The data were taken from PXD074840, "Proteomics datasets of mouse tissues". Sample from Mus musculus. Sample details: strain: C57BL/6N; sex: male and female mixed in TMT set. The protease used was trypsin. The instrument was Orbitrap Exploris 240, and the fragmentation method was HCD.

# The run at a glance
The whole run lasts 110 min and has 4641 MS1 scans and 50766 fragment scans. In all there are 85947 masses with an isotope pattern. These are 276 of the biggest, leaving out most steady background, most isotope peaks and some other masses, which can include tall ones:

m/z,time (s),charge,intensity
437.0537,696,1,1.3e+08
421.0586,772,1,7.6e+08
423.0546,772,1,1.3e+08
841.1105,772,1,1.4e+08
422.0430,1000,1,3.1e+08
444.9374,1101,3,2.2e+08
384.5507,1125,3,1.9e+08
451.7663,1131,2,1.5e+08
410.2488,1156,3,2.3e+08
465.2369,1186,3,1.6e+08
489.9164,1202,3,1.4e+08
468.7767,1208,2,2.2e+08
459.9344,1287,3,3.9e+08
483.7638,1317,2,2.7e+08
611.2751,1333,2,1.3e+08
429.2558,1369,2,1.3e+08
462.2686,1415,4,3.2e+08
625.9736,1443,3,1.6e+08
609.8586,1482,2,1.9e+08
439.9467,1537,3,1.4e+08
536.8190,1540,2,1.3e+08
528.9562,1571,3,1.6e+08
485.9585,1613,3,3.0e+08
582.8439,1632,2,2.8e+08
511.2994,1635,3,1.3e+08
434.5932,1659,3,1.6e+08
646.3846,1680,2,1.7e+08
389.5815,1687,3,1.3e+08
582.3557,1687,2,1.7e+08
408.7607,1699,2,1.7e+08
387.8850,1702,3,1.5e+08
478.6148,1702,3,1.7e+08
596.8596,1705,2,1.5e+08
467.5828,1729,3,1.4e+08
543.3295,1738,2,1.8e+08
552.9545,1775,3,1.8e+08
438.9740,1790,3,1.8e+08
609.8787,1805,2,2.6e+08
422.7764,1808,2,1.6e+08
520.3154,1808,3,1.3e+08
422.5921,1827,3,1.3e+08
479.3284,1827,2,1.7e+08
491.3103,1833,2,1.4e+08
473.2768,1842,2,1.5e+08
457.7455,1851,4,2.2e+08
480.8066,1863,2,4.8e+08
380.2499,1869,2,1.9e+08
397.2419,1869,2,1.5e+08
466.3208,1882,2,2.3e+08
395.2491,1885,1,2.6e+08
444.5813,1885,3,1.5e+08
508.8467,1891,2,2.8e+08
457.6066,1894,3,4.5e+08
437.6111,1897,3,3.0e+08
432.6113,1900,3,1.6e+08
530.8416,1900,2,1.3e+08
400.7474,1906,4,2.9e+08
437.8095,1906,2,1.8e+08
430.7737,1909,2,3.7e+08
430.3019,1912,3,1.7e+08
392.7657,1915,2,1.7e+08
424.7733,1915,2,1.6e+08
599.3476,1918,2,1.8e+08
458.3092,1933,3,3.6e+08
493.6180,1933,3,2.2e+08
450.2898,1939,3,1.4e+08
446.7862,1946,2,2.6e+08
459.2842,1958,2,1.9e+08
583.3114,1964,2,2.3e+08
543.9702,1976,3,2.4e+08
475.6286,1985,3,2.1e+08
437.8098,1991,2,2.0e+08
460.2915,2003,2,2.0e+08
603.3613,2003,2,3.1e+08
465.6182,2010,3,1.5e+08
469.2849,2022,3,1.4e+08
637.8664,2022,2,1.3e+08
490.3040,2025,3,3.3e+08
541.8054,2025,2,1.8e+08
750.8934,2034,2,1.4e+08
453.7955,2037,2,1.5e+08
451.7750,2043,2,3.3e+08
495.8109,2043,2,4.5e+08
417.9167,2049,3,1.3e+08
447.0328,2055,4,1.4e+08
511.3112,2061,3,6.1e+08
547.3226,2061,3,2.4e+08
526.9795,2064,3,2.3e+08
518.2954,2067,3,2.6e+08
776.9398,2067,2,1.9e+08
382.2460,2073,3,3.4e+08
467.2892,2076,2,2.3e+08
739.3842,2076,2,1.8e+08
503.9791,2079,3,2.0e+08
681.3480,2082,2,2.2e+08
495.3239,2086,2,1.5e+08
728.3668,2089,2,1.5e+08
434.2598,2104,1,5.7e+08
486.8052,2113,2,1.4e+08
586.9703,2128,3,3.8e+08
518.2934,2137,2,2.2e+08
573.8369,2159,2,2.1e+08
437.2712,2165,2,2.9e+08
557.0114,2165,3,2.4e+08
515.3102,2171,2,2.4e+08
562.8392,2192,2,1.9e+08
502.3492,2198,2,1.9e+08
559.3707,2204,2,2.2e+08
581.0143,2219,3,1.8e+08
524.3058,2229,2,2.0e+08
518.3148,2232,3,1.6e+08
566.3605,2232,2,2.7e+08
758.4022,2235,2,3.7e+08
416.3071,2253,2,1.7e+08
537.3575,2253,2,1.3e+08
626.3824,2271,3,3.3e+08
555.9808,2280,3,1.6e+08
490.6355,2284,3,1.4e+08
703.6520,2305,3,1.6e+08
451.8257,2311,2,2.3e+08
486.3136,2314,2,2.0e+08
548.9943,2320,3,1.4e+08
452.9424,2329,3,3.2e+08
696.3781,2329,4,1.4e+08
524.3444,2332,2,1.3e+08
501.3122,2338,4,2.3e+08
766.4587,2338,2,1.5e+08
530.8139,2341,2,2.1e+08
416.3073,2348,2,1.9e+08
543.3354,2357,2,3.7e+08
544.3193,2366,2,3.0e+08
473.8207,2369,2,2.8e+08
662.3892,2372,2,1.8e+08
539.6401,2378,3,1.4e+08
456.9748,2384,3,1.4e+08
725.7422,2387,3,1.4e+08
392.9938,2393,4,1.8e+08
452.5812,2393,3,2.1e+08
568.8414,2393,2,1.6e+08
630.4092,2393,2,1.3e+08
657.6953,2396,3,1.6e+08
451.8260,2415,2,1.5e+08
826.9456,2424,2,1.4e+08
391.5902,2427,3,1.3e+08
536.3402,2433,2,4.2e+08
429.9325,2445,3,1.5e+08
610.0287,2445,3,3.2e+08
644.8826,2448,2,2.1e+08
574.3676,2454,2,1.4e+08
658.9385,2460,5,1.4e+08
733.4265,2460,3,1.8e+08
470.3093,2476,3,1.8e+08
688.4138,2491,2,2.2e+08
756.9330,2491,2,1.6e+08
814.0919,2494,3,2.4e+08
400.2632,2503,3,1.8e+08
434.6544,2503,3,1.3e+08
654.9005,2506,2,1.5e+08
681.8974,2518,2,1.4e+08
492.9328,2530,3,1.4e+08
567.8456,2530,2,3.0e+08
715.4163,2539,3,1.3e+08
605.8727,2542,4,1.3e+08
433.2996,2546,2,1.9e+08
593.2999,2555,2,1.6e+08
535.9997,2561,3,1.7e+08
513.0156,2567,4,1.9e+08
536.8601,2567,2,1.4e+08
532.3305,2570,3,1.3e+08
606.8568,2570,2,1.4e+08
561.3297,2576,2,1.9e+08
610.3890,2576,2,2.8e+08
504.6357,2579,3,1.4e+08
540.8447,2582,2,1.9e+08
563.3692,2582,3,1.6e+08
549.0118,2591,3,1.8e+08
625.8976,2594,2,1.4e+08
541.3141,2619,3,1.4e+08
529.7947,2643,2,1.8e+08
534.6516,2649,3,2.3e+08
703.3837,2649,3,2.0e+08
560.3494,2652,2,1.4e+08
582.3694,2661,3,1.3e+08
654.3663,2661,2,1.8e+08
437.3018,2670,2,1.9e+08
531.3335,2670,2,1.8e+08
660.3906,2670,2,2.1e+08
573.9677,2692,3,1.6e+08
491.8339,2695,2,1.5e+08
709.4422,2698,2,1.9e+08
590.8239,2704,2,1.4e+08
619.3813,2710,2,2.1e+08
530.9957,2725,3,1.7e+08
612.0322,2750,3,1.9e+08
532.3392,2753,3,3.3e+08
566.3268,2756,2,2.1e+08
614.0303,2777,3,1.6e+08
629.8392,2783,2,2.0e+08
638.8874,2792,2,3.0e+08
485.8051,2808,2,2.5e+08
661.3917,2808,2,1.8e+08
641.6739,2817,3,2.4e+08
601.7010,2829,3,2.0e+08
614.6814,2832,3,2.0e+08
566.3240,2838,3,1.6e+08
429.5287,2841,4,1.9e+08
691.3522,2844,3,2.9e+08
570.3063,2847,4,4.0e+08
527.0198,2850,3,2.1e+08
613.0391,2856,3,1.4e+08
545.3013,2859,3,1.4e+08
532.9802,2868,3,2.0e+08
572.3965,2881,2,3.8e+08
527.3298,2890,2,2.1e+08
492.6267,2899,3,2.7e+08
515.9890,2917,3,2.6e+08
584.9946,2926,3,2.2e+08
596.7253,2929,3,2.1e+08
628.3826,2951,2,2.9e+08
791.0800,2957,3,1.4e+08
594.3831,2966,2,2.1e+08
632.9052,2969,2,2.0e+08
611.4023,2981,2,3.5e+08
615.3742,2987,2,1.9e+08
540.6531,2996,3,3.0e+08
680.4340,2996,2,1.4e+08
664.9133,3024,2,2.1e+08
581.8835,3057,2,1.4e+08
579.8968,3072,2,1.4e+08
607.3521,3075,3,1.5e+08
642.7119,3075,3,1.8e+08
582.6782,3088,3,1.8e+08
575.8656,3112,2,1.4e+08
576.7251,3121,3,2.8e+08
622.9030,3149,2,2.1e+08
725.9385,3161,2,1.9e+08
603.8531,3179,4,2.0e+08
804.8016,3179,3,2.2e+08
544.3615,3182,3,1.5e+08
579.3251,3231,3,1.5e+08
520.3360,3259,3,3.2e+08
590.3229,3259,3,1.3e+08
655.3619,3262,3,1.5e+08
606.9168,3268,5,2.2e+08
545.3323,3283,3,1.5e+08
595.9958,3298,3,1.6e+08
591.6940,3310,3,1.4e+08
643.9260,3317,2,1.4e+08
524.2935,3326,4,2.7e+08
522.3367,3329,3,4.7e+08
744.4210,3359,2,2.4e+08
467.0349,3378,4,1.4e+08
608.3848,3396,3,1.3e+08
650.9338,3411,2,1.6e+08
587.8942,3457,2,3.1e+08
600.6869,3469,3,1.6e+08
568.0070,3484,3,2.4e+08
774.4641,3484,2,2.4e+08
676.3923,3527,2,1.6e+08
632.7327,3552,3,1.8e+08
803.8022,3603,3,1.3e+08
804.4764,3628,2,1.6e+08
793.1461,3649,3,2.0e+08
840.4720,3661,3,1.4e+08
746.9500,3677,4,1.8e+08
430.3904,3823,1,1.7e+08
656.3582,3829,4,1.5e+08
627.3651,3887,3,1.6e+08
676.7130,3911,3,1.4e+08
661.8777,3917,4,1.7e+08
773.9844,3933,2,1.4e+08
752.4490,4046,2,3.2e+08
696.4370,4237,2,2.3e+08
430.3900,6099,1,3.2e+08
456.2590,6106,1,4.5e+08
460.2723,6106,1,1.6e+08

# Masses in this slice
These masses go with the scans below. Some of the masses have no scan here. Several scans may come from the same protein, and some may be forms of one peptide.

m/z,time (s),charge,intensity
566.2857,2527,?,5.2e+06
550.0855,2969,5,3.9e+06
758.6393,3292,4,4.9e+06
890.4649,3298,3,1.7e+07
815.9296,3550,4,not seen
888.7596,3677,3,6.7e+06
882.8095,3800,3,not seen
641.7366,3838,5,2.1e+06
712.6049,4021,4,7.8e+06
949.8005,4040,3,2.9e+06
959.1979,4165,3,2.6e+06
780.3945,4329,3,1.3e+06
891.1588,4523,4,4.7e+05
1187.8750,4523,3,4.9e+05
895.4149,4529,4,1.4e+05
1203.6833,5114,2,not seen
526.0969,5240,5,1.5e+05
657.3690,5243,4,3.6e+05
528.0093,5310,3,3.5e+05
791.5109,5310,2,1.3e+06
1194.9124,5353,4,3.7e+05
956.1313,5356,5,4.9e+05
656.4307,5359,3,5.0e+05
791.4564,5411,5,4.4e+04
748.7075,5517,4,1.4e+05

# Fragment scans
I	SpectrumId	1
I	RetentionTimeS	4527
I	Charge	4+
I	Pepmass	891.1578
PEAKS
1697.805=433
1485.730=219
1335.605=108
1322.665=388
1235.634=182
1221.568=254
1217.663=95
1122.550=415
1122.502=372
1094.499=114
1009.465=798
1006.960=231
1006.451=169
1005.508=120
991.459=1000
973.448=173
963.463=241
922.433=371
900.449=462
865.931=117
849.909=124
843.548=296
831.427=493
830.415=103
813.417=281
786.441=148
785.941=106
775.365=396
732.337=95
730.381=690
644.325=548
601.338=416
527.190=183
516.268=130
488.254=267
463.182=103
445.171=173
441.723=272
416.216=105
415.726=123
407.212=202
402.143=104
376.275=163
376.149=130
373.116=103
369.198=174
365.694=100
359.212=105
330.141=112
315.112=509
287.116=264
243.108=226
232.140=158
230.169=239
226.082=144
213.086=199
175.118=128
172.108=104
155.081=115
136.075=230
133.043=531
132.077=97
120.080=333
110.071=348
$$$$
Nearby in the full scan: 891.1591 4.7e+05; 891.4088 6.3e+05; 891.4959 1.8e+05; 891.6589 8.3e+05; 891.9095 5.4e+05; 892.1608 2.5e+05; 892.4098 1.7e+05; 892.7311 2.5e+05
Sequences that fit:
1) (tmt)-EELETC(cam)MVNQSPGC(cam)PDYSILSFMGAFHGR, 99%
Source protein: 4-aminobutyrate aminotransferase, mitochondrial (Abat, P61922)
Fragment ions: Imm-H (110.071), Imm-F (120.080), Imm-C(cam) (133.043), Imm-Y (136.075), int PG (155.081), y1+ (175.118), int PD (213.086), cleaved tag (230.169), y2+ (232.140), int NQ (243.108), int PGC(cam) (315.112), int NQS (330.141), b1+ (359.212), y3+ (369.198), int C(cam)PD (373.116), int PDY (376.149), int SPGC(cam) (402.143), int PDYS (463.182), b2+ (488.254), y4+ (516.268), int PGC(cam)PD (527.190), b3+ (601.338), y6+ (644.325), b4+ (730.381), y7+ (775.365), b5-H2O+ (813.417), b5+ (831.427), y8+ (922.433), a6+ (963.463), b6-H2O+ (973.448), b6+ (991.459), y18++ (1006.451), y18++ isotope (1006.960), y9+ (1009.465), a7+ (1094.499), b7+ (1122.502), y10+ (1122.550), b8+ (1221.568), y11+ (1235.634), y12+ (1322.665), b9+ (1335.605), y13+ (1485.730), y15+ (1697.805)

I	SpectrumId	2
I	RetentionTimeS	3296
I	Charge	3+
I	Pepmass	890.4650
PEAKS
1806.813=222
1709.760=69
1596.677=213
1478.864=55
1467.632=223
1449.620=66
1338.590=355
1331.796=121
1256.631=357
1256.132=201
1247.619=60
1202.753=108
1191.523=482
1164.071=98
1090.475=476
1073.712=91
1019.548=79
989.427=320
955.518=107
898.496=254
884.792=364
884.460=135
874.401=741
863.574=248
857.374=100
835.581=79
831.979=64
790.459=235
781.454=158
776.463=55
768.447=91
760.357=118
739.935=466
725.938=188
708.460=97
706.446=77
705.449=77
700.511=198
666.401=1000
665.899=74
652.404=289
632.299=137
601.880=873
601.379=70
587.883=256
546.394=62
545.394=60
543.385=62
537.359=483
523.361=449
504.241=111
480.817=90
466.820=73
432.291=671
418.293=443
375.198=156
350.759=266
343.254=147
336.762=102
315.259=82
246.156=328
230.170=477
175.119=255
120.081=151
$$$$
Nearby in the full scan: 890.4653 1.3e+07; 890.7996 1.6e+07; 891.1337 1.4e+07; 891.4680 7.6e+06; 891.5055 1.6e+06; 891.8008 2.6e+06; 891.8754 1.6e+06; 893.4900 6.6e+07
Sequences that fit:
1) (tmt)-LK(tmt)YPLEEFTTDNQQEEAR, 99%
Source protein: 4-aminobutyrate aminotransferase, mitochondrial (Abat, P61922)
Fragment ions: Imm-F (120.081), y1+ (175.119), cleaved tag (230.170), y2+ (246.156), a1+ (315.259), b1+ (343.254), b2++ (350.759), y3+ (375.198), b3++ (432.291), b4++ (480.817), y4+ (504.241), b5++ (537.359), b6++ (601.880), y5+ (632.299), b7++ (666.401), b2+ (700.511), b8++ (739.935), y6+ (760.357), b9-H2O++ (781.454), b9++ (790.459), b10-H2O++ (831.979), a3+ (835.581), y7-NH3+ (857.374), b3+ (863.574), y7+ (874.401), parent-H2O+++ (884.460), parent-NH3+++ (884.792), b11++ (898.496), b12++ (955.518), y8+ (989.427), b13++ (1019.548), b5+ (1073.712), y9+ (1090.475), y17++ (1164.071), y10+ (1191.523), b6+ (1202.753), b7+ (1331.796), y11+ (1338.590), y12-H2O+ (1449.620), y12+ (1467.632), b8+ (1478.864), y13+ (1596.677), y14+ (1709.760), y15+ (1806.813)

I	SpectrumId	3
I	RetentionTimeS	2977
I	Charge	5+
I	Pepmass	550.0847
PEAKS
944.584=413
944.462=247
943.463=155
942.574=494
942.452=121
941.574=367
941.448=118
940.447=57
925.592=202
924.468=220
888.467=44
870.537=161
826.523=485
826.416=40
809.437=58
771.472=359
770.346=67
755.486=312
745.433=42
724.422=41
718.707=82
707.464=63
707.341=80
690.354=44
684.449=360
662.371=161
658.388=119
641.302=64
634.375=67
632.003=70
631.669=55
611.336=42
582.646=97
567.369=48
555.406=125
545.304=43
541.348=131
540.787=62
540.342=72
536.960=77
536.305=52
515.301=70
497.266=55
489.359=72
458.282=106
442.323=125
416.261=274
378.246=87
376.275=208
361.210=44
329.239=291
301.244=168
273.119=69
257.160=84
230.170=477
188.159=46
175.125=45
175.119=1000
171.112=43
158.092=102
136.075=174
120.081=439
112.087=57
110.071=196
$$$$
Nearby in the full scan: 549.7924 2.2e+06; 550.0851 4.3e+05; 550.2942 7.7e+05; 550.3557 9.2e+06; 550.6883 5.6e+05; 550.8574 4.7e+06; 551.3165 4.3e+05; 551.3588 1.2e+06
Sequences that fit:
1) (tmt)-MMTGGFFHK(tmt)EEFRPSAPYR, 99%
Source protein: 4-aminobutyrate aminotransferase, mitochondrial (Abat, P61922)
Fragment ions: Imm-H (110.071), Imm-R-NH3 (112.087), Imm-F (120.081), Imm-Y (136.075), y1-NH3+ (158.092), y1+ (175.119), cleaved tag (230.170), b1+ (361.210), y8++ (497.266), y11+++ (536.960), y12+++ (582.646), y13+++ (631.669), y13+++ isotope (632.003), y6+ (690.354), b5+ (707.341), b14+++ (718.707)
Likely also present: (tmt)-VLLEAAVR, charge 2, m/z 550.36; its peaks: y4+ (416.261), b2+ (442.323), y5+ (545.304), b3+ (555.406), y6+ (658.388), b4+ (684.449), b5+ (755.486), y7+ (771.472), b6+ (826.523), b7+ (925.592)

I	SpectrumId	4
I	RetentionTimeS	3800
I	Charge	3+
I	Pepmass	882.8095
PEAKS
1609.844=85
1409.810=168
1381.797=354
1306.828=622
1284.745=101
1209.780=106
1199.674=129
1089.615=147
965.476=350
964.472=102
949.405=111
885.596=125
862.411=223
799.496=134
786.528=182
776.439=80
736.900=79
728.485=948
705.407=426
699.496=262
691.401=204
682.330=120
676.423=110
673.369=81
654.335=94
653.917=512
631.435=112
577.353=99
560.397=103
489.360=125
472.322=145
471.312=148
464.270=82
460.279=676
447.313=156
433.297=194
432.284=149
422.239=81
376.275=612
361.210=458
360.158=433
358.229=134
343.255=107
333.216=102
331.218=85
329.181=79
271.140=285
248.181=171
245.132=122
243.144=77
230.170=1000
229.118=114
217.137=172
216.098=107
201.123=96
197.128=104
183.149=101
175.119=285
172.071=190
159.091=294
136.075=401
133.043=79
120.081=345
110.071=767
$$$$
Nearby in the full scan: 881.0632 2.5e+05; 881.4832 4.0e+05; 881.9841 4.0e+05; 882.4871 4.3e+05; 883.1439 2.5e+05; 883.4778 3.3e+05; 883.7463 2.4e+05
Sequences that fit:
1) MLDLYSQISSVPIGYNHPALAK(tmt), 90%
Source protein: 4-aminobutyrate aminotransferase, mitochondrial (Abat, P61922)
Fragment ions: Imm-H (110.071), Imm-Y (136.075), a2+ (217.137), cleaved tag (230.170), b2+ (245.132), int SQI (329.181), b3+ (360.158), y1+ (376.275), y2+ (447.313), y3+ (560.397), y4+ (631.435), int PIGYNH (682.330), y11++ (705.407), y5+ (728.485), b8+ (964.472), y9+ (1199.674), y11+ (1409.810)

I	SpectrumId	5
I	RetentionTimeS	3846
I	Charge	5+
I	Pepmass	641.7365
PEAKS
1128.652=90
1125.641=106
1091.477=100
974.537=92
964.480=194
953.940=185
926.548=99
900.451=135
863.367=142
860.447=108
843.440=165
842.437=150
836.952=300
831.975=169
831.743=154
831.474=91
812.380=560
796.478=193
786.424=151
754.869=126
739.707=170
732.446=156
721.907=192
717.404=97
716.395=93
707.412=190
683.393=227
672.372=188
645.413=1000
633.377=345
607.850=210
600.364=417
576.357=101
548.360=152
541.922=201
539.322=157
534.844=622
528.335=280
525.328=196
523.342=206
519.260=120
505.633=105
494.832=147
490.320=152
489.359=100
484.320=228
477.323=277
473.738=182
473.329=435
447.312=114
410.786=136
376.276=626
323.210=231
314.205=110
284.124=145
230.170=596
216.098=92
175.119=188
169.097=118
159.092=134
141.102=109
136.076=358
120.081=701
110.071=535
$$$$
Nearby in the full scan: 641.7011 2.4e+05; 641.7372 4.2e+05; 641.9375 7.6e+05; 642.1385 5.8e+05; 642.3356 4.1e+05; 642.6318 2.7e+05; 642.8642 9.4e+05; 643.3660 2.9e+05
Sequences that fit:
1) (tmt)-FWAHEHWGLDDPADVMTFSK(tmt)K(tmt), 99%
Source protein: 4-aminobutyrate aminotransferase, mitochondrial (Abat, P61922)
Fragment ions: Imm-H (110.071), Imm-F (120.081), Imm-W (159.092), cleaved tag (230.170), int DPA (284.124), y1+ (376.276), y3++ (410.786), y4++ (484.320), b6++ (519.260), y5++ (534.844), b11+++ (541.922), y6++ (600.364), y8++ (707.412), b10++ (754.869), b11++ (812.380), b5+ (900.451), b14++ (953.940)
Likely also present: (tmt)-C(cam)MALSTAILVGEAK(tmt), charge 3, m/z 641.37; its peaks: y2+ (447.312), y3+ (576.357), y4+ (633.377), y5+ (732.446), b7+ (964.480)

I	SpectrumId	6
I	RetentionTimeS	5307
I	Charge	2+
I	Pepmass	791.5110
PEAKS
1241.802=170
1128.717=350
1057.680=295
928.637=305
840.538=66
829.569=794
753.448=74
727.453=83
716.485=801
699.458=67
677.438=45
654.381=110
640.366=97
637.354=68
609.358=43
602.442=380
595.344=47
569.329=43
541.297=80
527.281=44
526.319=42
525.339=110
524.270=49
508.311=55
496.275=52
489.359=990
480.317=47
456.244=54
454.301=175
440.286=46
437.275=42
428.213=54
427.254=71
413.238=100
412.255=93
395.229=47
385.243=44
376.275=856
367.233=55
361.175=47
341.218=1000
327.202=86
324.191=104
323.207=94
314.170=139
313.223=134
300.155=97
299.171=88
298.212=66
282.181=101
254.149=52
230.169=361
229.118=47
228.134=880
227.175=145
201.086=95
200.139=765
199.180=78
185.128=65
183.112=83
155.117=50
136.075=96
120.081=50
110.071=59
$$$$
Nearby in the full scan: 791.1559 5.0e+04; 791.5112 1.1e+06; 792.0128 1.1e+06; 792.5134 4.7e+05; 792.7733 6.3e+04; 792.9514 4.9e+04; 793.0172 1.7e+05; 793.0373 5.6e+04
Sequences that fit:
1) NLLLAEVINIIK(tmt), 99%
Source protein: 4-aminobutyrate aminotransferase, mitochondrial (Abat, P61922)
Fragment ions: int LA (185.128), int LL-CO (199.180), a2+ (200.139), int AE (201.086), int LL (227.175), b2+ (228.134), int EV (229.118), cleaved tag (230.169), int LLA (298.212), int AEV (300.155), a3+ (313.223), int LAE (314.170), b3-H2O+ (323.207), b3-NH3+ (324.191), int VIN (327.202), b3+ (341.218), y1+ (376.275), int LAEV (413.238), int LLAE (427.254), b4-NH3+ (437.275), int VINI (440.286), b4+ (454.301), int EVIN (456.244), y2+ (489.359), b5-NH3+ (508.311), b5+ (525.339), y3+ (602.442), b6-NH3+ (637.354), b6+ (654.381), y4-NH3+ (699.458), y4+ (716.485), b7+ (753.448), y5+ (829.569), y6+ (928.637), y7+ (1057.680), y8+ (1128.717), y9+ (1241.802)

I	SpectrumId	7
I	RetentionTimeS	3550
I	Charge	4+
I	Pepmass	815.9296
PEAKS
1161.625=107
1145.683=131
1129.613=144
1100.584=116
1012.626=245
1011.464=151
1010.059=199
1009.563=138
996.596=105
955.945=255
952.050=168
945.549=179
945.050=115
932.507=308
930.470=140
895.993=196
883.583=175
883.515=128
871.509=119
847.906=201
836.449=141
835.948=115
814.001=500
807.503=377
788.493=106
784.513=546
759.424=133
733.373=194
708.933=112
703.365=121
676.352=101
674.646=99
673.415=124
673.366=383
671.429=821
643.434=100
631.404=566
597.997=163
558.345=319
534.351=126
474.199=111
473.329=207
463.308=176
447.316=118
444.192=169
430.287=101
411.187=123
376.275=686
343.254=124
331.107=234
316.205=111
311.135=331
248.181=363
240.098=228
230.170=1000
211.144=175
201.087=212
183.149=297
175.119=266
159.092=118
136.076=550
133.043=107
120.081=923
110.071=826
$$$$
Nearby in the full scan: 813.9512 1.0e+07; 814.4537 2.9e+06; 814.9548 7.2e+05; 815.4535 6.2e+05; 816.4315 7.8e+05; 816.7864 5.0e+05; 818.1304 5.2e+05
Sequences that fit:
1) (tmt)-TVAGIIVEPIQSEGGDNHASDDFFRK(tmt), 90%
Source protein: 4-aminobutyrate aminotransferase, mitochondrial (Abat, P61922)
Fragment ions: Imm-H (110.071), Imm-F (120.081), cleaved tag (230.170), y1+ (376.275), b2+ (430.287), a3+ (473.329), b4+ (558.345), a5+ (643.434), b5+ (671.429), y9++ (676.352), y10++ (733.373), b6+ (784.513), y13++ (847.906), b7+ (883.583), y15++ (955.945), y16-NH3++ (1011.464), b8+ (1012.626)

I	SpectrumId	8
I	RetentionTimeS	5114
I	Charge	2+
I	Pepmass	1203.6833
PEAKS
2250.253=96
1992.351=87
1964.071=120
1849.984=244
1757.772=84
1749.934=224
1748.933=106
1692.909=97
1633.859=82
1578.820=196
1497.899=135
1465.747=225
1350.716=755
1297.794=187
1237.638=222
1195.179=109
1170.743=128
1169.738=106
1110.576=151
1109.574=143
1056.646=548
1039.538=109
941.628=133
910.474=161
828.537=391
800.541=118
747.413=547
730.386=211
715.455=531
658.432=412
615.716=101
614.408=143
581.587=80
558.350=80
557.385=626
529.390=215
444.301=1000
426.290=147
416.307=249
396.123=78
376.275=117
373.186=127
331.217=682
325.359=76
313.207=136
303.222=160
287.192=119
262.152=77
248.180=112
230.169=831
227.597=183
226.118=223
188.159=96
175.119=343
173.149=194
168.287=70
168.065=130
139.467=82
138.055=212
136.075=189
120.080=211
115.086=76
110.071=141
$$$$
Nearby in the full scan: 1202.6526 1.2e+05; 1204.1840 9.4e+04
Sequences that fit:
1) (tmt)-TLLTGLLDLQAQYPQFISR, 99%
Source protein: 4-aminobutyrate aminotransferase, mitochondrial (Abat, P61922)
Fragment ions: Imm-F (120.080), Imm-Y (136.075), y1+ (175.119), int PQ (226.118), cleaved tag (230.169), y2+ (262.152), a1+ (303.222), b1+ (331.217), int PQF (373.186), a2+ (416.307), b2-H2O+ (426.290), b2+ (444.301), a3+ (529.390), b3+ (557.385), b4+ (658.432), b5+ (715.455), y6-NH3+ (730.386), y6+ (747.413), a6+ (800.541), b6+ (828.537), y7+ (910.474), b7+ (941.628), b8+ (1056.646), y9+ (1109.574), y9+ isotope (1110.576), b9+ (1169.738), b9+ isotope (1170.743), parent-NH3++ (1195.179), y10+ (1237.638), b10+ (1297.794), y11+ (1350.716), y12+ (1465.747), y13+ (1578.820), y15+ (1748.933), y16+ (1849.984)

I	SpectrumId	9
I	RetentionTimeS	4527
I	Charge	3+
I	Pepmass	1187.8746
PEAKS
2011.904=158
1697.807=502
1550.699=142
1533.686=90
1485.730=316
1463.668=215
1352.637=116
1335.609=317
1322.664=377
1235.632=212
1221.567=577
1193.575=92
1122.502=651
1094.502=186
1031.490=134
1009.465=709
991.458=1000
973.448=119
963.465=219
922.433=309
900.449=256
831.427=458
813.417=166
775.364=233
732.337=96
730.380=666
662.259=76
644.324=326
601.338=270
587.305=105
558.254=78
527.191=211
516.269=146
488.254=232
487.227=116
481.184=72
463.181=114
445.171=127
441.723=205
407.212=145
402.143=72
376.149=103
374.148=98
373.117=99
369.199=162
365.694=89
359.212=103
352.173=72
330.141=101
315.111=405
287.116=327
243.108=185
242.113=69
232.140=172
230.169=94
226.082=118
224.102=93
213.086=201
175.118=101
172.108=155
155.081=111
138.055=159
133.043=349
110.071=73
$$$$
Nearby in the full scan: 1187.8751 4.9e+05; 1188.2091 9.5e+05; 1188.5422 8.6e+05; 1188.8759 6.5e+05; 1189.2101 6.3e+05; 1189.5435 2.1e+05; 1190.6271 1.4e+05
The same neutral mass as scan 1, in a different charge state and at about the same time. The peaks in common include scan 1's y6+, y7+, y8+, y9+, y11+, y12+, y13+ and y15+.
Sequences that fit:
1) (tmt)-EELETC(cam)MVNQSPGC(cam)PDYSILSFMGAFHGR, 99%
Source protein: 4-aminobutyrate aminotransferase, mitochondrial (Abat, P61922)
Fragment ions: Imm-H (110.071), Imm-C(cam) (133.043), int PG (155.081), y1+ (175.118), int PD (213.086), int SPG-H2O (224.102), cleaved tag (230.169), y2+ (232.140), int SPG (242.113), int NQ (243.108), int PGC(cam) (315.111), int NQS (330.141), y3-NH3+ (352.173), b1+ (359.212), y3+ (369.199), int C(cam)PD (373.117), int PDY (376.149), int SPGC(cam) (402.143), int PDYS (463.181), b2+ (488.254), y4+ (516.269), int PGC(cam)PD (527.191), y5+ (587.305), b3+ (601.338), y6+ (644.324), b4+ (730.380), y7+ (775.364), b5-H2O+ (813.417), b5+ (831.427), y8+ (922.433), a6+ (963.465), b6-H2O+ (973.448), b6+ (991.458), y9+ (1009.465), a7+ (1094.502), b7+ (1122.502), a8+ (1193.575), b8+ (1221.567), y11+ (1235.632), y12+ (1322.664), b9+ (1335.609), b10+ (1463.668), y13+ (1485.730), b11-NH3+ (1533.686), b11+ (1550.699), y15+ (1697.807), y18+ (2011.904)

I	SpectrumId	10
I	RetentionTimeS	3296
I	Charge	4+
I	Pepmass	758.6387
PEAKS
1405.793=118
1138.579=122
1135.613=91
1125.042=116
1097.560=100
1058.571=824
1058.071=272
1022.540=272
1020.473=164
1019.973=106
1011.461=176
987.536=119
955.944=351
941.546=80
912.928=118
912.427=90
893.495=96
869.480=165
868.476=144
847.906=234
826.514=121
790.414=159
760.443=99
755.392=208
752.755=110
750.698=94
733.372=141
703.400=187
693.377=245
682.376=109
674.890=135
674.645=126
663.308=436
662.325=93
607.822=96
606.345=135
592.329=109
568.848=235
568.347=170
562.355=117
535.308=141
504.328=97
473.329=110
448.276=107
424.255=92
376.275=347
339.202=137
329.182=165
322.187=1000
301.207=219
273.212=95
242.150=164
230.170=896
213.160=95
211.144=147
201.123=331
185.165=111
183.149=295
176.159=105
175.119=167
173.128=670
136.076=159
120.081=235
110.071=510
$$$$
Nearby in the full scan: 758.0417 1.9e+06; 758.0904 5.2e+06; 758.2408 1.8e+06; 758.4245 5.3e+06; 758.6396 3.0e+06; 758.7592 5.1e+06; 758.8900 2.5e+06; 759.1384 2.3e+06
Relative to scan 7, the neutral mass is about 229.16 Da lighter. The peaks in common include scan 7's y1+, y10++, y13++ and y15++. Moved by the same mass: that scan's b2+ to 201.123, b4+ to 329.182.
Sequences that fit:
1) TVAGIIVEPIQSEGGDNHASDDFFRK(tmt), 90%
Source protein: 4-aminobutyrate aminotransferase, mitochondrial (Abat, P61922)
Fragment ions: Imm-H (110.071), Imm-F (120.081), a2+ (173.128), b2+ (201.123), cleaved tag (230.170), int AGI (242.150), b4+ (329.182), int PIQ (339.202), y1+ (376.275), b5-H2O+ (424.255), y8++ (607.822), y10++ (733.372), y4+ (826.514), y13++ (847.906), y14++ (912.427), y14++ isotope (912.928), y5+ (941.546), y15++ (955.944), y16-NH3++ (1011.461), y16++ (1019.973), y16++ isotope (1020.473), y18++ (1125.042)

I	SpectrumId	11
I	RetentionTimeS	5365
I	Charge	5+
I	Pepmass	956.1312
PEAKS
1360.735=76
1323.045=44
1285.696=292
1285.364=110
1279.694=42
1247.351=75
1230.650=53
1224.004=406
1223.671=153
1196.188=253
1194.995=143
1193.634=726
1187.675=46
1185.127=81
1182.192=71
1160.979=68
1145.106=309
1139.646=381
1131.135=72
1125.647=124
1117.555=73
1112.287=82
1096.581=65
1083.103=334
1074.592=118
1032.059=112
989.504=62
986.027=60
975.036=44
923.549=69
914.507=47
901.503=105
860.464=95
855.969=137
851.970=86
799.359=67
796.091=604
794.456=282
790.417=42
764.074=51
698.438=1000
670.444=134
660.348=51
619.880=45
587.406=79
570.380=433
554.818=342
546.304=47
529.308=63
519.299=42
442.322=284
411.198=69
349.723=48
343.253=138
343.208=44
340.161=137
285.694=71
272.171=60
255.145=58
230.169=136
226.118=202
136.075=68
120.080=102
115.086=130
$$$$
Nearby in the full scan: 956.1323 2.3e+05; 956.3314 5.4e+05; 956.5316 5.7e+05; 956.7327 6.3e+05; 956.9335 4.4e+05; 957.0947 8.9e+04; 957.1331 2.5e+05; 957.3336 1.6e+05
Sequences that fit:
1) (tmt)-LVQQPQNASTFINRPALGILPPENFVDK(tmt)LQESLMSVAPR, 99%
Source protein: 4-aminobutyrate aminotransferase, mitochondrial (Abat, P61922)
Fragment ions: Imm-F (120.080), int QP (226.118), cleaved tag (230.169), y2-NH3+ (255.145), y2+ (272.171), int PQN (340.161), y3+ (343.208), b1+ (343.253), int PQNA (411.198), b2+ (442.322), y5+ (529.308), b3+ (570.380), y6+ (660.348), a4+ (670.444), b4+ (698.438), y12++ (794.456), y19+++ (796.091), y13++ (851.970), y8+ (860.464), y14++ (901.503), b6+ (923.549), y15++ (975.036), y9+ (989.504), y16++ (1032.059), b18-NH3++ (1074.592), b18++ (1083.103), y17++ (1096.581), y10+ (1117.555), b19-NH3++ (1131.135), b19++ (1139.646), y18++ (1145.106), y29+++ (1160.979), y19-NH3++ (1185.127), b20-NH3++ (1187.675), y19++ (1193.634), b20++ (1196.188), y31+++ (1223.671), y31+++ isotope (1224.004), y11+ (1230.650), y32+++ (1247.351), y33+++ (1285.364), y33+++ isotope (1285.696)

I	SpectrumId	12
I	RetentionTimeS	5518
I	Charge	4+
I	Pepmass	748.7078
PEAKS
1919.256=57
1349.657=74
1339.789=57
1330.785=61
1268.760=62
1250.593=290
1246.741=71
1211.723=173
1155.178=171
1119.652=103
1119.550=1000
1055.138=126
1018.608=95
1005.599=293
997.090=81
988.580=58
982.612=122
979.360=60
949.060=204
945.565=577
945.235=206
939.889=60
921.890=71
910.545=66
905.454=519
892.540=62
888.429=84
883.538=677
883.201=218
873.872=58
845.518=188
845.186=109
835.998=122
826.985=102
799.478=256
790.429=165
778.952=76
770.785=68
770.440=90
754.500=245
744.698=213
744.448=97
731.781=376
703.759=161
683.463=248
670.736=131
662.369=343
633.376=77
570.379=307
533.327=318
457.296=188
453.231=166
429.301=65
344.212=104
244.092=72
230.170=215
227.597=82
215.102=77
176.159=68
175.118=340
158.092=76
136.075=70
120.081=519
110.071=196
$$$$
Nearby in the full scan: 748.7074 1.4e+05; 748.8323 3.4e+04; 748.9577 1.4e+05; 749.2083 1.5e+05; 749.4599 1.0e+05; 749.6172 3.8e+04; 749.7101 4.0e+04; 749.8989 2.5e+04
Sequences that fit:
1) (tmt)-NLLLAEVINIIK(tmt)REDLLNNVAR, 99%
Source protein: 4-aminobutyrate aminotransferase, mitochondrial (Abat, P61922)
Fragment ions: y1-NH3+ (158.092), y1+ (175.118), cleaved tag (230.170), b1+ (344.212), a2+ (429.301), b2+ (457.296), b3+ (570.379), y15+++ (670.736), b4+ (683.463), y16+++ (703.759), b15+++ (731.781), parent-NH3++++ (744.448), parent-NH3++++ isotope (744.698), b5+ (754.500), y11++ (778.952), y7+ (799.478), y12-NH3++ (826.985), b18+++ (845.186), b18+++ isotope (845.518), b19+++ (883.201), b6+ (883.538), b21+++ (939.889), y14++ (949.060), b7+ (982.612), y15-NH3++ (997.090), y15++ (1005.599), y16++ (1055.138), y17++ (1119.652), y18++ (1155.178), y19++ (1211.723)

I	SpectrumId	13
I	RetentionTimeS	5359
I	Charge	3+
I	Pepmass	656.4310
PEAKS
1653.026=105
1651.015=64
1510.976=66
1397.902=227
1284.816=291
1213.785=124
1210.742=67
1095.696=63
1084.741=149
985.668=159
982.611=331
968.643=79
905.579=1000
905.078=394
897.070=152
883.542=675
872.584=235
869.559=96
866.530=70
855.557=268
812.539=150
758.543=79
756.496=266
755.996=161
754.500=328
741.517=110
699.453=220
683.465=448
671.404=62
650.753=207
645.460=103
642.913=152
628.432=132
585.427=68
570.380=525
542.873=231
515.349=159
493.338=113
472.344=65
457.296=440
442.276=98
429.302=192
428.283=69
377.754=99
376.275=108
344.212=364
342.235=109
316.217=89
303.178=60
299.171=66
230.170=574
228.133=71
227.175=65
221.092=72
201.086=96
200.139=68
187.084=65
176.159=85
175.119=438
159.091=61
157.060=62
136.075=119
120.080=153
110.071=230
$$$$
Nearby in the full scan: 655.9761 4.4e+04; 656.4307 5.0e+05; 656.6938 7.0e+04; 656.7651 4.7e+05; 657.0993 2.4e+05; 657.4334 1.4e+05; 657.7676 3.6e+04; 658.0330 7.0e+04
Against scan 12, the neutral mass is about 1024.53 Da lighter. The peaks in common include scan 12's b1+, b2+, b3+, b4+, b5+, b6+, b7+ and y1+. Moved by the same mass, divided by the ion's charge: that scan's y15++ to 493.338 (y6++ here), y16++ to 542.873 (y7++ here), y18++ to 642.913 (y9++ here), y19++ to 699.453 (y10++ here).
Sequences that fit:
1) (tmt)-NLLLAEVINIIK(tmt)R, 99%
Source protein: 4-aminobutyrate aminotransferase, mitochondrial (Abat, P61922)
Fragment ions: y1+ (175.119), int IN-CO (200.139), int AE (201.086), int LL (227.175), int IN (228.133), cleaved tag (230.170), a1+ (316.217), b1+ (344.212), y5-NH3++ (428.283), a2+ (429.302), b2+ (457.296), y6++ (493.338), y2-NH3+ (515.349), y7++ (542.873), b3+ (570.380), y3-NH3+ (628.432), y9++ (642.913), y3+ (645.460), parent-NH3+++ (650.753), b4+ (683.465), y10++ (699.453), y4-NH3+ (741.517), b5+ (754.500), y11++ (755.996), y11++ isotope (756.496), y4+ (758.543), y12++ (812.539), y5-NH3+ (855.557), y5+ (872.584), b6+ (883.542), y6-NH3+ (968.643), b7+ (982.611), y6+ (985.668), y7+ (1084.741), b8+ (1095.696), y8+ (1213.785), y9+ (1284.816), y10+ (1397.902), y11+ (1510.976)

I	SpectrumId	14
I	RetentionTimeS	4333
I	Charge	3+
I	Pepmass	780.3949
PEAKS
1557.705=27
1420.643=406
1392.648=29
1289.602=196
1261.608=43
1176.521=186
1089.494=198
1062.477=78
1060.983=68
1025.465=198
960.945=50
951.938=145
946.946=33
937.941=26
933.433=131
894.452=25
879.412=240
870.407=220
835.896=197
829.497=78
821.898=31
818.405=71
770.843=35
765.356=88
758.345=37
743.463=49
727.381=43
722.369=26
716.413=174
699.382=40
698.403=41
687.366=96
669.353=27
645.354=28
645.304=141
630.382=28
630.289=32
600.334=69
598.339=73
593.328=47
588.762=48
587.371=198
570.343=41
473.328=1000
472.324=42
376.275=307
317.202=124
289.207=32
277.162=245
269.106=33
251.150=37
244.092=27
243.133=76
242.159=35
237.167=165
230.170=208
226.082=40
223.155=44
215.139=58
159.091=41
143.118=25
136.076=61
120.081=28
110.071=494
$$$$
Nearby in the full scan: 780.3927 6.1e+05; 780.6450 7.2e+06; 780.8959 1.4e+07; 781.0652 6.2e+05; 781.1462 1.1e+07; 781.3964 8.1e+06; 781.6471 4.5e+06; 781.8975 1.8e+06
Sequences that fit: none found
Some peaks fit a peptide that may have been co-isolated: (tmt)-SPWSMDENLMHISYEAGILENPK(tmt), charge 4, m/z 780.65; its peaks: y1+ (376.275), y2+ (473.328), y3+ (587.371), b3+ (600.334), b4+ (687.366), y4+ (716.413), b5+ (818.405), y5+ (829.497), b6+ (933.433), b7+ (1062.477), b8+ (1176.521), b9+ (1289.602), b10+ (1420.643), b11+ (1557.705)

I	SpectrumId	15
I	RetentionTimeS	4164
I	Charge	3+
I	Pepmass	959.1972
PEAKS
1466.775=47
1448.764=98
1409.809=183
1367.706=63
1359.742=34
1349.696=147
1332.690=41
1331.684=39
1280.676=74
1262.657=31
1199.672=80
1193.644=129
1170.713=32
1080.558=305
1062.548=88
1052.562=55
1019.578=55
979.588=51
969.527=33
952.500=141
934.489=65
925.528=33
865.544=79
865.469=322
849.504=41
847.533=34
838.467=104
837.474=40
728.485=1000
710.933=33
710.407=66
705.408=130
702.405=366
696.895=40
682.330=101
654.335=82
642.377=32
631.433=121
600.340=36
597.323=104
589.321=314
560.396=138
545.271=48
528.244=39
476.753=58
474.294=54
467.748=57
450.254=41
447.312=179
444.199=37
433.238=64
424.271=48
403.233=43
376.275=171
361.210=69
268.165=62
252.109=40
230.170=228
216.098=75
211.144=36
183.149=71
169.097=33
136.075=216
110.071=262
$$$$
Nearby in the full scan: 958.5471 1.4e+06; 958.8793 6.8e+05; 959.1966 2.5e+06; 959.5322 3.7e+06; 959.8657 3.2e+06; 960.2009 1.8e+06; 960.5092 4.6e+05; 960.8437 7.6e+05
Against scan 4, this peptide measures about 229.16 Da heavier. Shared peaks include that scan's y1+, y2+, y3+, y4+, y5+, y9+, y11+ and y11++. Shifted by that mass: scan 4's b2+ to 474.294, b3+ to 589.321, b8+ to 1193.644.
Sequences that fit:
1) (tmt)-MLDLYSQISSVPIGYNHPALAK(tmt), 99%
Source protein: 4-aminobutyrate aminotransferase, mitochondrial (Abat, P61922)
Fragment ions: Imm-H (110.071), Imm-Y (136.075), int PA (169.097), int PI-CO (183.149), int PI (211.144), int SQ (216.098), cleaved tag (230.170), int NH (252.109), int PIG (268.165), b1+ (361.210), y1+ (376.275), y2+ (447.312), b2+ (474.294), int PIGYN (545.271), y3+ (560.396), b3+ (589.321), y9++ (600.340), y4+ (631.433), int PIGYNH (682.330), y11-NH3++ (696.895), b4+ (702.405), y11++ (705.408), y5+ (728.485), a5+ (837.474), b5+ (865.469), y6+ (865.544), b6-H2O+ (934.489), b6+ (952.500), y7+ (979.588), a7+ (1052.562), b7-H2O+ (1062.548), b7+ (1080.558), b8+ (1193.644), y9+ (1199.672), b9-H2O+ (1262.657), b9+ (1280.676), b10-H2O+ (1349.696), b10+ (1367.706), y11+ (1409.809), b11-H2O+ (1448.764), b11+ (1466.775)

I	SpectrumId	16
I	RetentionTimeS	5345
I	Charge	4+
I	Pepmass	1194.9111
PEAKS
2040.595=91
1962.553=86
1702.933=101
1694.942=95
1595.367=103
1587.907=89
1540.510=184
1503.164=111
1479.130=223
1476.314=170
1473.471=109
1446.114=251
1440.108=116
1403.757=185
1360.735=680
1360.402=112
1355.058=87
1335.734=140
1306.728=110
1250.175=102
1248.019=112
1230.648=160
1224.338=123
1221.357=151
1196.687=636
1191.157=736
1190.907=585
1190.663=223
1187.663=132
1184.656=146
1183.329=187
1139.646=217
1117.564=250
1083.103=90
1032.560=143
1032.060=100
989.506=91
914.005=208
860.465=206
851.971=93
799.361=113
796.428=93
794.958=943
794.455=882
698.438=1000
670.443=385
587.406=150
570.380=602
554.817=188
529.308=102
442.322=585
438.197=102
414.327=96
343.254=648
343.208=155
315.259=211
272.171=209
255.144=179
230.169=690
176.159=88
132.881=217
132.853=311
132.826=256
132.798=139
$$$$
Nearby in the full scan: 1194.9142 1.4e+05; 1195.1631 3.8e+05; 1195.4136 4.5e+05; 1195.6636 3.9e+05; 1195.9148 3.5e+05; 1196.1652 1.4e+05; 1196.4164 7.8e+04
Same neutral mass as scan 11, in a different charge state and at about the same time. The peaks in common include scan 11's y5+, y8+, y9+, y10+, y11+, y12++, y13++ and y16++.
Sequences that fit:
1) (tmt)-LVQQPQNASTFINRPALGILPPENFVDK(tmt)LQESLMSVAPR, 90%
Source protein: 4-aminobutyrate aminotransferase, mitochondrial (Abat, P61922)
Fragment ions: cleaved tag (230.169), y2-NH3+ (255.144), y2+ (272.171), a1+ (315.259), y3+ (343.208), b1+ (343.254), a2+ (414.327), int PPEN (438.197), b2+ (442.322), y5+ (529.308), b3+ (570.380), a4+ (670.443), b4+ (698.438), y12++ (794.455), y12++ isotope (794.958), y13++ (851.971), y8+ (860.465), b14++ (914.005), y9+ (989.506), y16++ (1032.060), y16++ isotope (1032.560), b18++ (1083.103), y10+ (1117.564), b19++ (1139.646), b20-NH3++ (1187.663), parent-NH3++++ (1190.663), parent-NH3++++ isotope (1190.907), parent-NH3++++ 2nd isotope (1191.157), y11+ (1230.648), y20++ (1250.175), y21++ (1306.728), y35+++ (1360.402), y12+ (1587.907), b27++ (1595.367), y13+ (1702.933)

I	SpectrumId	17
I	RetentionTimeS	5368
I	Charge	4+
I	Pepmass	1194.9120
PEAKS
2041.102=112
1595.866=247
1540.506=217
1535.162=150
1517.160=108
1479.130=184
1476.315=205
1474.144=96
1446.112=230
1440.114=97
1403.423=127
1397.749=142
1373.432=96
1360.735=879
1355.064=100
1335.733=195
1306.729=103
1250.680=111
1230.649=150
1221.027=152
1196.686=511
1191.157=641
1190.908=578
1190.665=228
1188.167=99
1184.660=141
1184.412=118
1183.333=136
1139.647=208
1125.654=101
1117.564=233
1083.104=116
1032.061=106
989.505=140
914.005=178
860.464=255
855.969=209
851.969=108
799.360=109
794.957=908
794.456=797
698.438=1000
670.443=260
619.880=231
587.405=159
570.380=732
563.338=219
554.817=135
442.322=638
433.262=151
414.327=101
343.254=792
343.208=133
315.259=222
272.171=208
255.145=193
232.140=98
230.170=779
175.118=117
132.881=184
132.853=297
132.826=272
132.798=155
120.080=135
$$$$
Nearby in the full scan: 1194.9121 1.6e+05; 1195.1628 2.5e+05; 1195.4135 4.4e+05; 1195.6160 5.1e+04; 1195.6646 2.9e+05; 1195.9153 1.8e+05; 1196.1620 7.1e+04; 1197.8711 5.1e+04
Same neutral mass as scan 11, in a different charge state and at about the same time. The peaks in common include scan 11's y3+, y8+, y9+, y10+, y11+, y12++, y13++ and y16++.
Sequences that fit:
1) (tmt)-LVQQPQNASTFINRPALGILPPENFVDK(tmt)LQESLMSVAPR, 90%
Source protein: 4-aminobutyrate aminotransferase, mitochondrial (Abat, P61922)
Fragment ions: Imm-F (120.080), y1+ (175.118), cleaved tag (230.170), y2-NH3+ (255.145), y2+ (272.171), a1+ (315.259), y3+ (343.208), b1+ (343.254), a2+ (414.327), b2+ (442.322), b3+ (570.380), a4+ (670.443), b4+ (698.438), y12++ (794.456), y12++ isotope (794.957), y13++ (851.969), y8+ (860.464), b14++ (914.005), y9+ (989.505), y16++ (1032.061), b18++ (1083.104), y10+ (1117.564), b19++ (1139.647), y11+ (1230.649)

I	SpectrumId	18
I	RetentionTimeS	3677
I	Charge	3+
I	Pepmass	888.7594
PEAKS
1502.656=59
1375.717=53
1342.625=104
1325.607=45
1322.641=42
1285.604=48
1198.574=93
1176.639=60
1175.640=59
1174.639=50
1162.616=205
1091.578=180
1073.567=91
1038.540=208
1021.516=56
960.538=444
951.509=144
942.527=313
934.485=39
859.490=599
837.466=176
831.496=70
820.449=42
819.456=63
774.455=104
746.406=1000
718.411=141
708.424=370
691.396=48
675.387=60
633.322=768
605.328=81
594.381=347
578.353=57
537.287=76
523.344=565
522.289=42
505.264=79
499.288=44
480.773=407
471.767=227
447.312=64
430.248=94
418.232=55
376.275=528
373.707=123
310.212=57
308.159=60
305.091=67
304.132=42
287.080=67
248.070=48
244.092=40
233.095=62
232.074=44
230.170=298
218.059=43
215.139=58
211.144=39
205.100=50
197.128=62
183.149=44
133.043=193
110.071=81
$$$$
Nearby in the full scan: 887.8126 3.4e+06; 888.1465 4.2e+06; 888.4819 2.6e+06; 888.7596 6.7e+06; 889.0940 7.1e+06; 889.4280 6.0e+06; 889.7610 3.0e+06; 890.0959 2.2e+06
Sequences that fit:
1) (tmt)-GMSQLITMAC(cam)GSC(cam)SNENAFK(tmt), 99%
Source protein: 4-aminobutyrate aminotransferase, mitochondrial (Abat, P61922)
Fragment ions: Imm-C(cam) (133.043), int IT-H2O (197.128), int TM-CO (205.100), int IT (215.139), int C(cam)G (218.059), cleaved tag (230.170), int AC(cam) (232.074), int TM (233.095), int NE (244.092), int SC(cam) (248.070), int C(cam)GS-H2O (287.080), int TMA (304.132), int C(cam)GS (305.091), y1+ (376.275), b2+ (418.232), b3+ (505.264), y2+ (523.344), y3+ (594.381), a4+ (605.328), b4+ (633.322), y4-NH3+ (691.396), y4+ (708.424), a5+ (718.411), b5+ (746.406), y5-H2O+ (819.456), a6+ (831.496), y5+ (837.466), b6+ (859.490), y6-NH3+ (934.485), b7-H2O+ (942.527), y6+ (951.509), b7+ (960.538), y7-NH3+ (1021.516), y7+ (1038.540), b8-H2O+ (1073.567), b8+ (1091.578), b9+ (1162.616), y8+ (1198.574), y9+ (1285.604), b10+ (1322.641), y10-NH3+ (1325.607), y10+ (1342.625), y11+ (1502.656)

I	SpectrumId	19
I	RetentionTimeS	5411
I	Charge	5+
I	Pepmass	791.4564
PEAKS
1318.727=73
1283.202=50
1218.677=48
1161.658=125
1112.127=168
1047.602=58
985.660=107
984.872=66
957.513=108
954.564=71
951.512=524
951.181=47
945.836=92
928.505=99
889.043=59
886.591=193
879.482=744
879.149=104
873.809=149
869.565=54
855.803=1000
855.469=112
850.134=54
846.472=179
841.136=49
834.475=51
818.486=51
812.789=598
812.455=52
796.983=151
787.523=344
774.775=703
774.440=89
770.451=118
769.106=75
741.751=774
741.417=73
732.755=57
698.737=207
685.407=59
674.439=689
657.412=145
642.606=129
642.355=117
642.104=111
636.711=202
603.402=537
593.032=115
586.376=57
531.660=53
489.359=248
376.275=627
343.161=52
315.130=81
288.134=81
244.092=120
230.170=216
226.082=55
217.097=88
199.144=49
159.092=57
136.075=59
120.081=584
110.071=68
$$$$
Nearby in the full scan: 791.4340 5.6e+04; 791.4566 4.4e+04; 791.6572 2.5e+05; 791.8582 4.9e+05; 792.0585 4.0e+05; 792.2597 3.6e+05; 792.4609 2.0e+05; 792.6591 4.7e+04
Sequences that fit: unassigned

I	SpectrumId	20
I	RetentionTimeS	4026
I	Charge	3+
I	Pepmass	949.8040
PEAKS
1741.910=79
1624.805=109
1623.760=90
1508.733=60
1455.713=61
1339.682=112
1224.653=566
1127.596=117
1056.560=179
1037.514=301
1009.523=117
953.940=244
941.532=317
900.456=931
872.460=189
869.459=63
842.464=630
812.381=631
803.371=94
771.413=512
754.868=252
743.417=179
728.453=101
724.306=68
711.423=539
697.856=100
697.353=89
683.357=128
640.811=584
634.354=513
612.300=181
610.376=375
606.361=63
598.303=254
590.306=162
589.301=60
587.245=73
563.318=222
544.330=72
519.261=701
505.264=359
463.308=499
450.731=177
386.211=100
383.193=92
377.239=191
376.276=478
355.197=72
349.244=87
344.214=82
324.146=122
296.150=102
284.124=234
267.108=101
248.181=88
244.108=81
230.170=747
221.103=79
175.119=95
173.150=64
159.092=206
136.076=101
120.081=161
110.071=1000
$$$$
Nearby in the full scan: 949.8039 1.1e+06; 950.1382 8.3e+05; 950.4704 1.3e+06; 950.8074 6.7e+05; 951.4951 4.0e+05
Against scan 5, this peptide measures about 357.26 Da lighter. Shared peaks include that scan's b5+, b6++, b10++, b11++, b14++ and y1+.
Sequences that fit:
1) (tmt)-FWAHEHWGLDDPADVMTFSK(tmt), 99%
Source protein: 4-aminobutyrate aminotransferase, mitochondrial (Abat, P61922)
Fragment ions: Imm-H (110.071), Imm-F (120.081), Imm-W (159.092), cleaved tag (230.170), int WG (244.108), int HE (267.108), int DPA (284.124), int HW-CO (296.150), int HW (324.146), a1+ (349.244), y1+ (376.276), b1+ (377.239), int PADV (383.193), b4++ (386.211), b5++ (450.731), y2+ (463.308), b6++ (519.261), b2+ (563.318), a3+ (606.361), y3+ (610.376), b7++ (612.300), b3+ (634.354), b8++ (640.811), b9++ (697.353), b9++ isotope (697.856), y4+ (711.423), a4+ (743.417), b10++ (754.868), b4+ (771.413), b11-H2O++ (803.371), b11++ (812.381), y5+ (842.464), a5+ (872.460), b5+ (900.456), y6+ (941.532), b14++ (953.940), a6+ (1009.523), b6+ (1037.514), y7+ (1056.560), y8+ (1127.596), y9+ (1224.653), y10+ (1339.682), b10+ (1508.733), b11+ (1623.760), y13+ (1624.805)

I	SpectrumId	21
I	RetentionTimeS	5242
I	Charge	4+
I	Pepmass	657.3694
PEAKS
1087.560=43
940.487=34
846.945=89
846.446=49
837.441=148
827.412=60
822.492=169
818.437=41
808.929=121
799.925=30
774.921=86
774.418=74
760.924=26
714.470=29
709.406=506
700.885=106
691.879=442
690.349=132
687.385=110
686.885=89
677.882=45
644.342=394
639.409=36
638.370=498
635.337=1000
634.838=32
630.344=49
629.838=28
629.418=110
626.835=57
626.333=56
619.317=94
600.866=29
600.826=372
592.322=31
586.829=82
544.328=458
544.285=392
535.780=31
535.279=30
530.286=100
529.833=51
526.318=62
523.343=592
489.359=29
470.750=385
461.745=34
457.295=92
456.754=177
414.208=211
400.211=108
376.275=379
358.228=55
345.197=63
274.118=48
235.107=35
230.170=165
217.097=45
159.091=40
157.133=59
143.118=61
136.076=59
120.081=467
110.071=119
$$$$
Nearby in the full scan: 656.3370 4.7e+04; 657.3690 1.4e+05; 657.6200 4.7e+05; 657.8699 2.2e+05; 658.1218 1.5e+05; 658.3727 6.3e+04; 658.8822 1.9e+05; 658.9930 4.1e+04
Sequences that fit:
1) (tmt)-DHHAHLFLSIFSGILADFK(tmt), 99%
Source protein: 4-aminobutyrate aminotransferase, mitochondrial (Abat, P61922)
Fragment ions: Imm-H (110.071), Imm-F (120.081), int FS-H2O (217.097), cleaved tag (230.170), int FS (235.107), b1+ (345.197), y1+ (376.275), b5++ (414.208), b6-H2O++ (461.745), b6++ (470.750), y2+ (523.343), b7-H2O++ (535.279), b7-H2O++ isotope (535.780), b7++ (544.285), b8++ (600.826), b3+ (619.317), b9-H2O++ (635.337), y3+ (638.370), b9++ (644.342), b4+ (690.349), b10-H2O++ (691.879), b10++ (700.885), y4+ (709.406), b11++ (774.418), b11++ isotope (774.921), b12-H2O++ (808.929), y5+ (822.492), b5+ (827.412), b13-H2O++ (837.441), b13++ (846.446), b13++ isotope (846.945), b6+ (940.487), b7+ (1087.560)

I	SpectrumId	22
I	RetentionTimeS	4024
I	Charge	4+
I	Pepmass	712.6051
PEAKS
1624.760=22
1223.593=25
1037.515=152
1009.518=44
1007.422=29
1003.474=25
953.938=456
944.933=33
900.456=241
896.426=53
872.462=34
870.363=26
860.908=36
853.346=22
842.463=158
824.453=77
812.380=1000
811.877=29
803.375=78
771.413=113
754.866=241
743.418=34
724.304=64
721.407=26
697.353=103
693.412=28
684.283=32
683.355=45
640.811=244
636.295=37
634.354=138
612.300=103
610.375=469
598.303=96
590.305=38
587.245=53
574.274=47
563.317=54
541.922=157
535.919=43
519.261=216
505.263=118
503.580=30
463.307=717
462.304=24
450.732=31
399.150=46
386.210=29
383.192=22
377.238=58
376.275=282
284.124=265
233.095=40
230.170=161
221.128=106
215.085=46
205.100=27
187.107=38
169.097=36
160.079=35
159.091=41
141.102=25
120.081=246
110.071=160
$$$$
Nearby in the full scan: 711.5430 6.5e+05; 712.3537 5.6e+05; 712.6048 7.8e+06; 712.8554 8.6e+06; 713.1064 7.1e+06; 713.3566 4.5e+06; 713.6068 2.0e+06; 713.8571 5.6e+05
The same neutral mass as scan 20, in a different charge state and at about the same time. Shared peaks include scan 20's b9++, b10++, b11++, b14++, y1+, y2+, y3+ and y5+.
Sequences that fit:
1) (tmt)-FWAHEHWGLDDPADVMTFSK(tmt), 99%
Source protein: 4-aminobutyrate aminotransferase, mitochondrial (Abat, P61922)
Fragment ions: Imm-H (110.071), Imm-F (120.081), int PA-CO (141.102), Imm-W (159.091), int PA (169.097), int MT-CO (205.100), int MT-H2O (215.085), cleaved tag (230.170), int MT (233.095), int DPA (284.124), y1+ (376.275), b1+ (377.238), int PADV (383.192), b4++ (386.210), int DDPA (399.150), b5++ (450.732), y2+ (463.307), b10+++ (503.580), b6++ (519.261), b11+++ (541.922), b2+ (563.317), b12+++ (574.274), y3+ (610.375), b7++ (612.300), b3+ (634.354), b14+++ (636.295), b8++ (640.811), y4-H2O+ (693.412), b9++ (697.353), a4+ (743.418), b10++ (754.866), b4+ (771.413), b11-H2O++ (803.375), b11++ (812.380), y5-H2O+ (824.453), y5+ (842.463), b12++ (860.908), a5+ (872.462), b13++ (896.426), b5+ (900.456), b14-H2O++ (944.933), b14++ (953.938), b15++ (1003.474), a6+ (1009.518), b6+ (1037.515), b7+ (1223.593)

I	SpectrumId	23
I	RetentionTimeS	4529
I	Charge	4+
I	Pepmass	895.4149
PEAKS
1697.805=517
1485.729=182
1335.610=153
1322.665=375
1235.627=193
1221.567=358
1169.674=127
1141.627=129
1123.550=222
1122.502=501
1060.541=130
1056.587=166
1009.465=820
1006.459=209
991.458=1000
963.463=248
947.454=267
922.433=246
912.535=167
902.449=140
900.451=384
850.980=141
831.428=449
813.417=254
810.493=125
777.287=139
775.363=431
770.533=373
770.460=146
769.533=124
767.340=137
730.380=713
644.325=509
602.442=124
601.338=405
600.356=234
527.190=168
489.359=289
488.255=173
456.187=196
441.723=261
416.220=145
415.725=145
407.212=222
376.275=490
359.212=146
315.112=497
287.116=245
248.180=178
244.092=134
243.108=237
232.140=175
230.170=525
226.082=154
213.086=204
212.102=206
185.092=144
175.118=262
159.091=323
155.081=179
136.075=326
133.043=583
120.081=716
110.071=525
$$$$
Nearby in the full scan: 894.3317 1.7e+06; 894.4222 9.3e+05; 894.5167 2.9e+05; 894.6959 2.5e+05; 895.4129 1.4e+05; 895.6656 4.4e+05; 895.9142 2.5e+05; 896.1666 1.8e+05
Sequences that fit:
1) (tmt)-EELETC(cam)MVNQSP(ox)GC(cam)PDYSILSFMGAFHGR with an M+1 precursor, 85%
Source protein: 4-aminobutyrate aminotransferase, mitochondrial (Abat, P61922)
Fragment ions: Imm-H (110.071), Imm-F (120.081), Imm-C(cam) (133.043), Imm-Y (136.075), y1+ (175.118), int PD-CO (185.092), int PD (213.086), cleaved tag (230.170), y2+ (232.140), int NQ (243.108), int GC(cam)P (315.112), b1+ (359.212), b2+ (488.255), b3+ (601.338), y6+ (644.325), b4+ (730.380), y7+ (775.363), b5-H2O+ (813.417), b5+ (831.428), y8+ (922.433), a6+ (963.463), b6+ (991.458), y9+ (1009.465), b7+ (1122.502), b8+ (1221.567), y11+ (1235.627), y12+ (1322.665), b9+ (1335.610), y13+ (1485.729), y15+ (1697.805)

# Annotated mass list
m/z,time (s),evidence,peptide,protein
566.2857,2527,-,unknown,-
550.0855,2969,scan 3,(tmt)-MMTGGFFHK(tmt)EEFRPSAPYR,Abat
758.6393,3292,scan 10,TVAGIIVEPIQSEGGDNHASDDFFRK(tmt),Abat
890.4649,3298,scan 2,(tmt)-LK(tmt)YPLEEFTTDNQQEEAR,Abat
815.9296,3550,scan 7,(tmt)-TVAGIIVEPIQSEGGDNHASDDFFRK(tmt),Abat
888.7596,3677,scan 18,(tmt)-GMSQLITMAC(cam)GSC(cam)SNENAFK(tmt),Abat
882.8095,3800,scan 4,MLDLYSQISSVPIGYNHPALAK(tmt),Abat
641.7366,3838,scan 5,(tmt)-FWAHEHWGLDDPADVMTFSK(tmt)K(tmt),Abat
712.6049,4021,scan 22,(tmt)-FWAHEHWGLDDPADVMTFSK(tmt),Abat
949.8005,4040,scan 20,(tmt)-FWAHEHWGLDDPADVMTFSK(tmt),Abat
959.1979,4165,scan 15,(tmt)-MLDLYSQISSVPIGYNHPALAK(tmt),Abat
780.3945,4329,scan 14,unknown,-
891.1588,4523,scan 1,(tmt)-EELETC(cam)MVNQSPGC(cam)PDYSILSFMGAFHGR,Abat
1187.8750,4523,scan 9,(tmt)-EELETC(cam)MVNQSPGC(cam)PDYSILSFMGAFHGR,Abat
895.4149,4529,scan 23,(tmt)-EELETC(cam)MVNQSP(ox)GC(cam)PDYSILSFMGAFHGR with an M+1 precursor,Abat
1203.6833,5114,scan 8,(tmt)-TLLTGLLDLQAQYPQFISR,Abat
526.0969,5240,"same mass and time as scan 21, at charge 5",(tmt)-DHHAHLFLSIFSGILADFK(tmt),Abat
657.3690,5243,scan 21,(tmt)-DHHAHLFLSIFSGILADFK(tmt),Abat
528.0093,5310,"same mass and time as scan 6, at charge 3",NLLLAEVINIIK(tmt),Abat
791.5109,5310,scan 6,NLLLAEVINIIK(tmt),Abat
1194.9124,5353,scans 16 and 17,(tmt)-LVQQPQNASTFINRPALGILPPENFVDK(tmt)LQESLMSVAPR,Abat
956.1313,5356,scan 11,(tmt)-LVQQPQNASTFINRPALGILPPENFVDK(tmt)LQESLMSVAPR,Abat
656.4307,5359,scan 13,(tmt)-NLLLAEVINIIK(tmt)R,Abat
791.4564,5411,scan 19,unknown,-
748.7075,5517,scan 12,(tmt)-NLLLAEVINIIK(tmt)REDLLNNVAR,Abat

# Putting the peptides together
- Scans 1, 2, 3, 4, 5, 6, 7, 8, 9, 10, 11, 12, 13, 15, 16, 17, 18, 20, 21, 22 and 23: 14 peptides of 4-aminobutyrate aminotransferase, mitochondrial (Abat, P61922). These scans cover residues 93-173, 192-220, 251-268, 286-311, 338-377, 389-410, 414-432 and 482-500 of its 500 residues.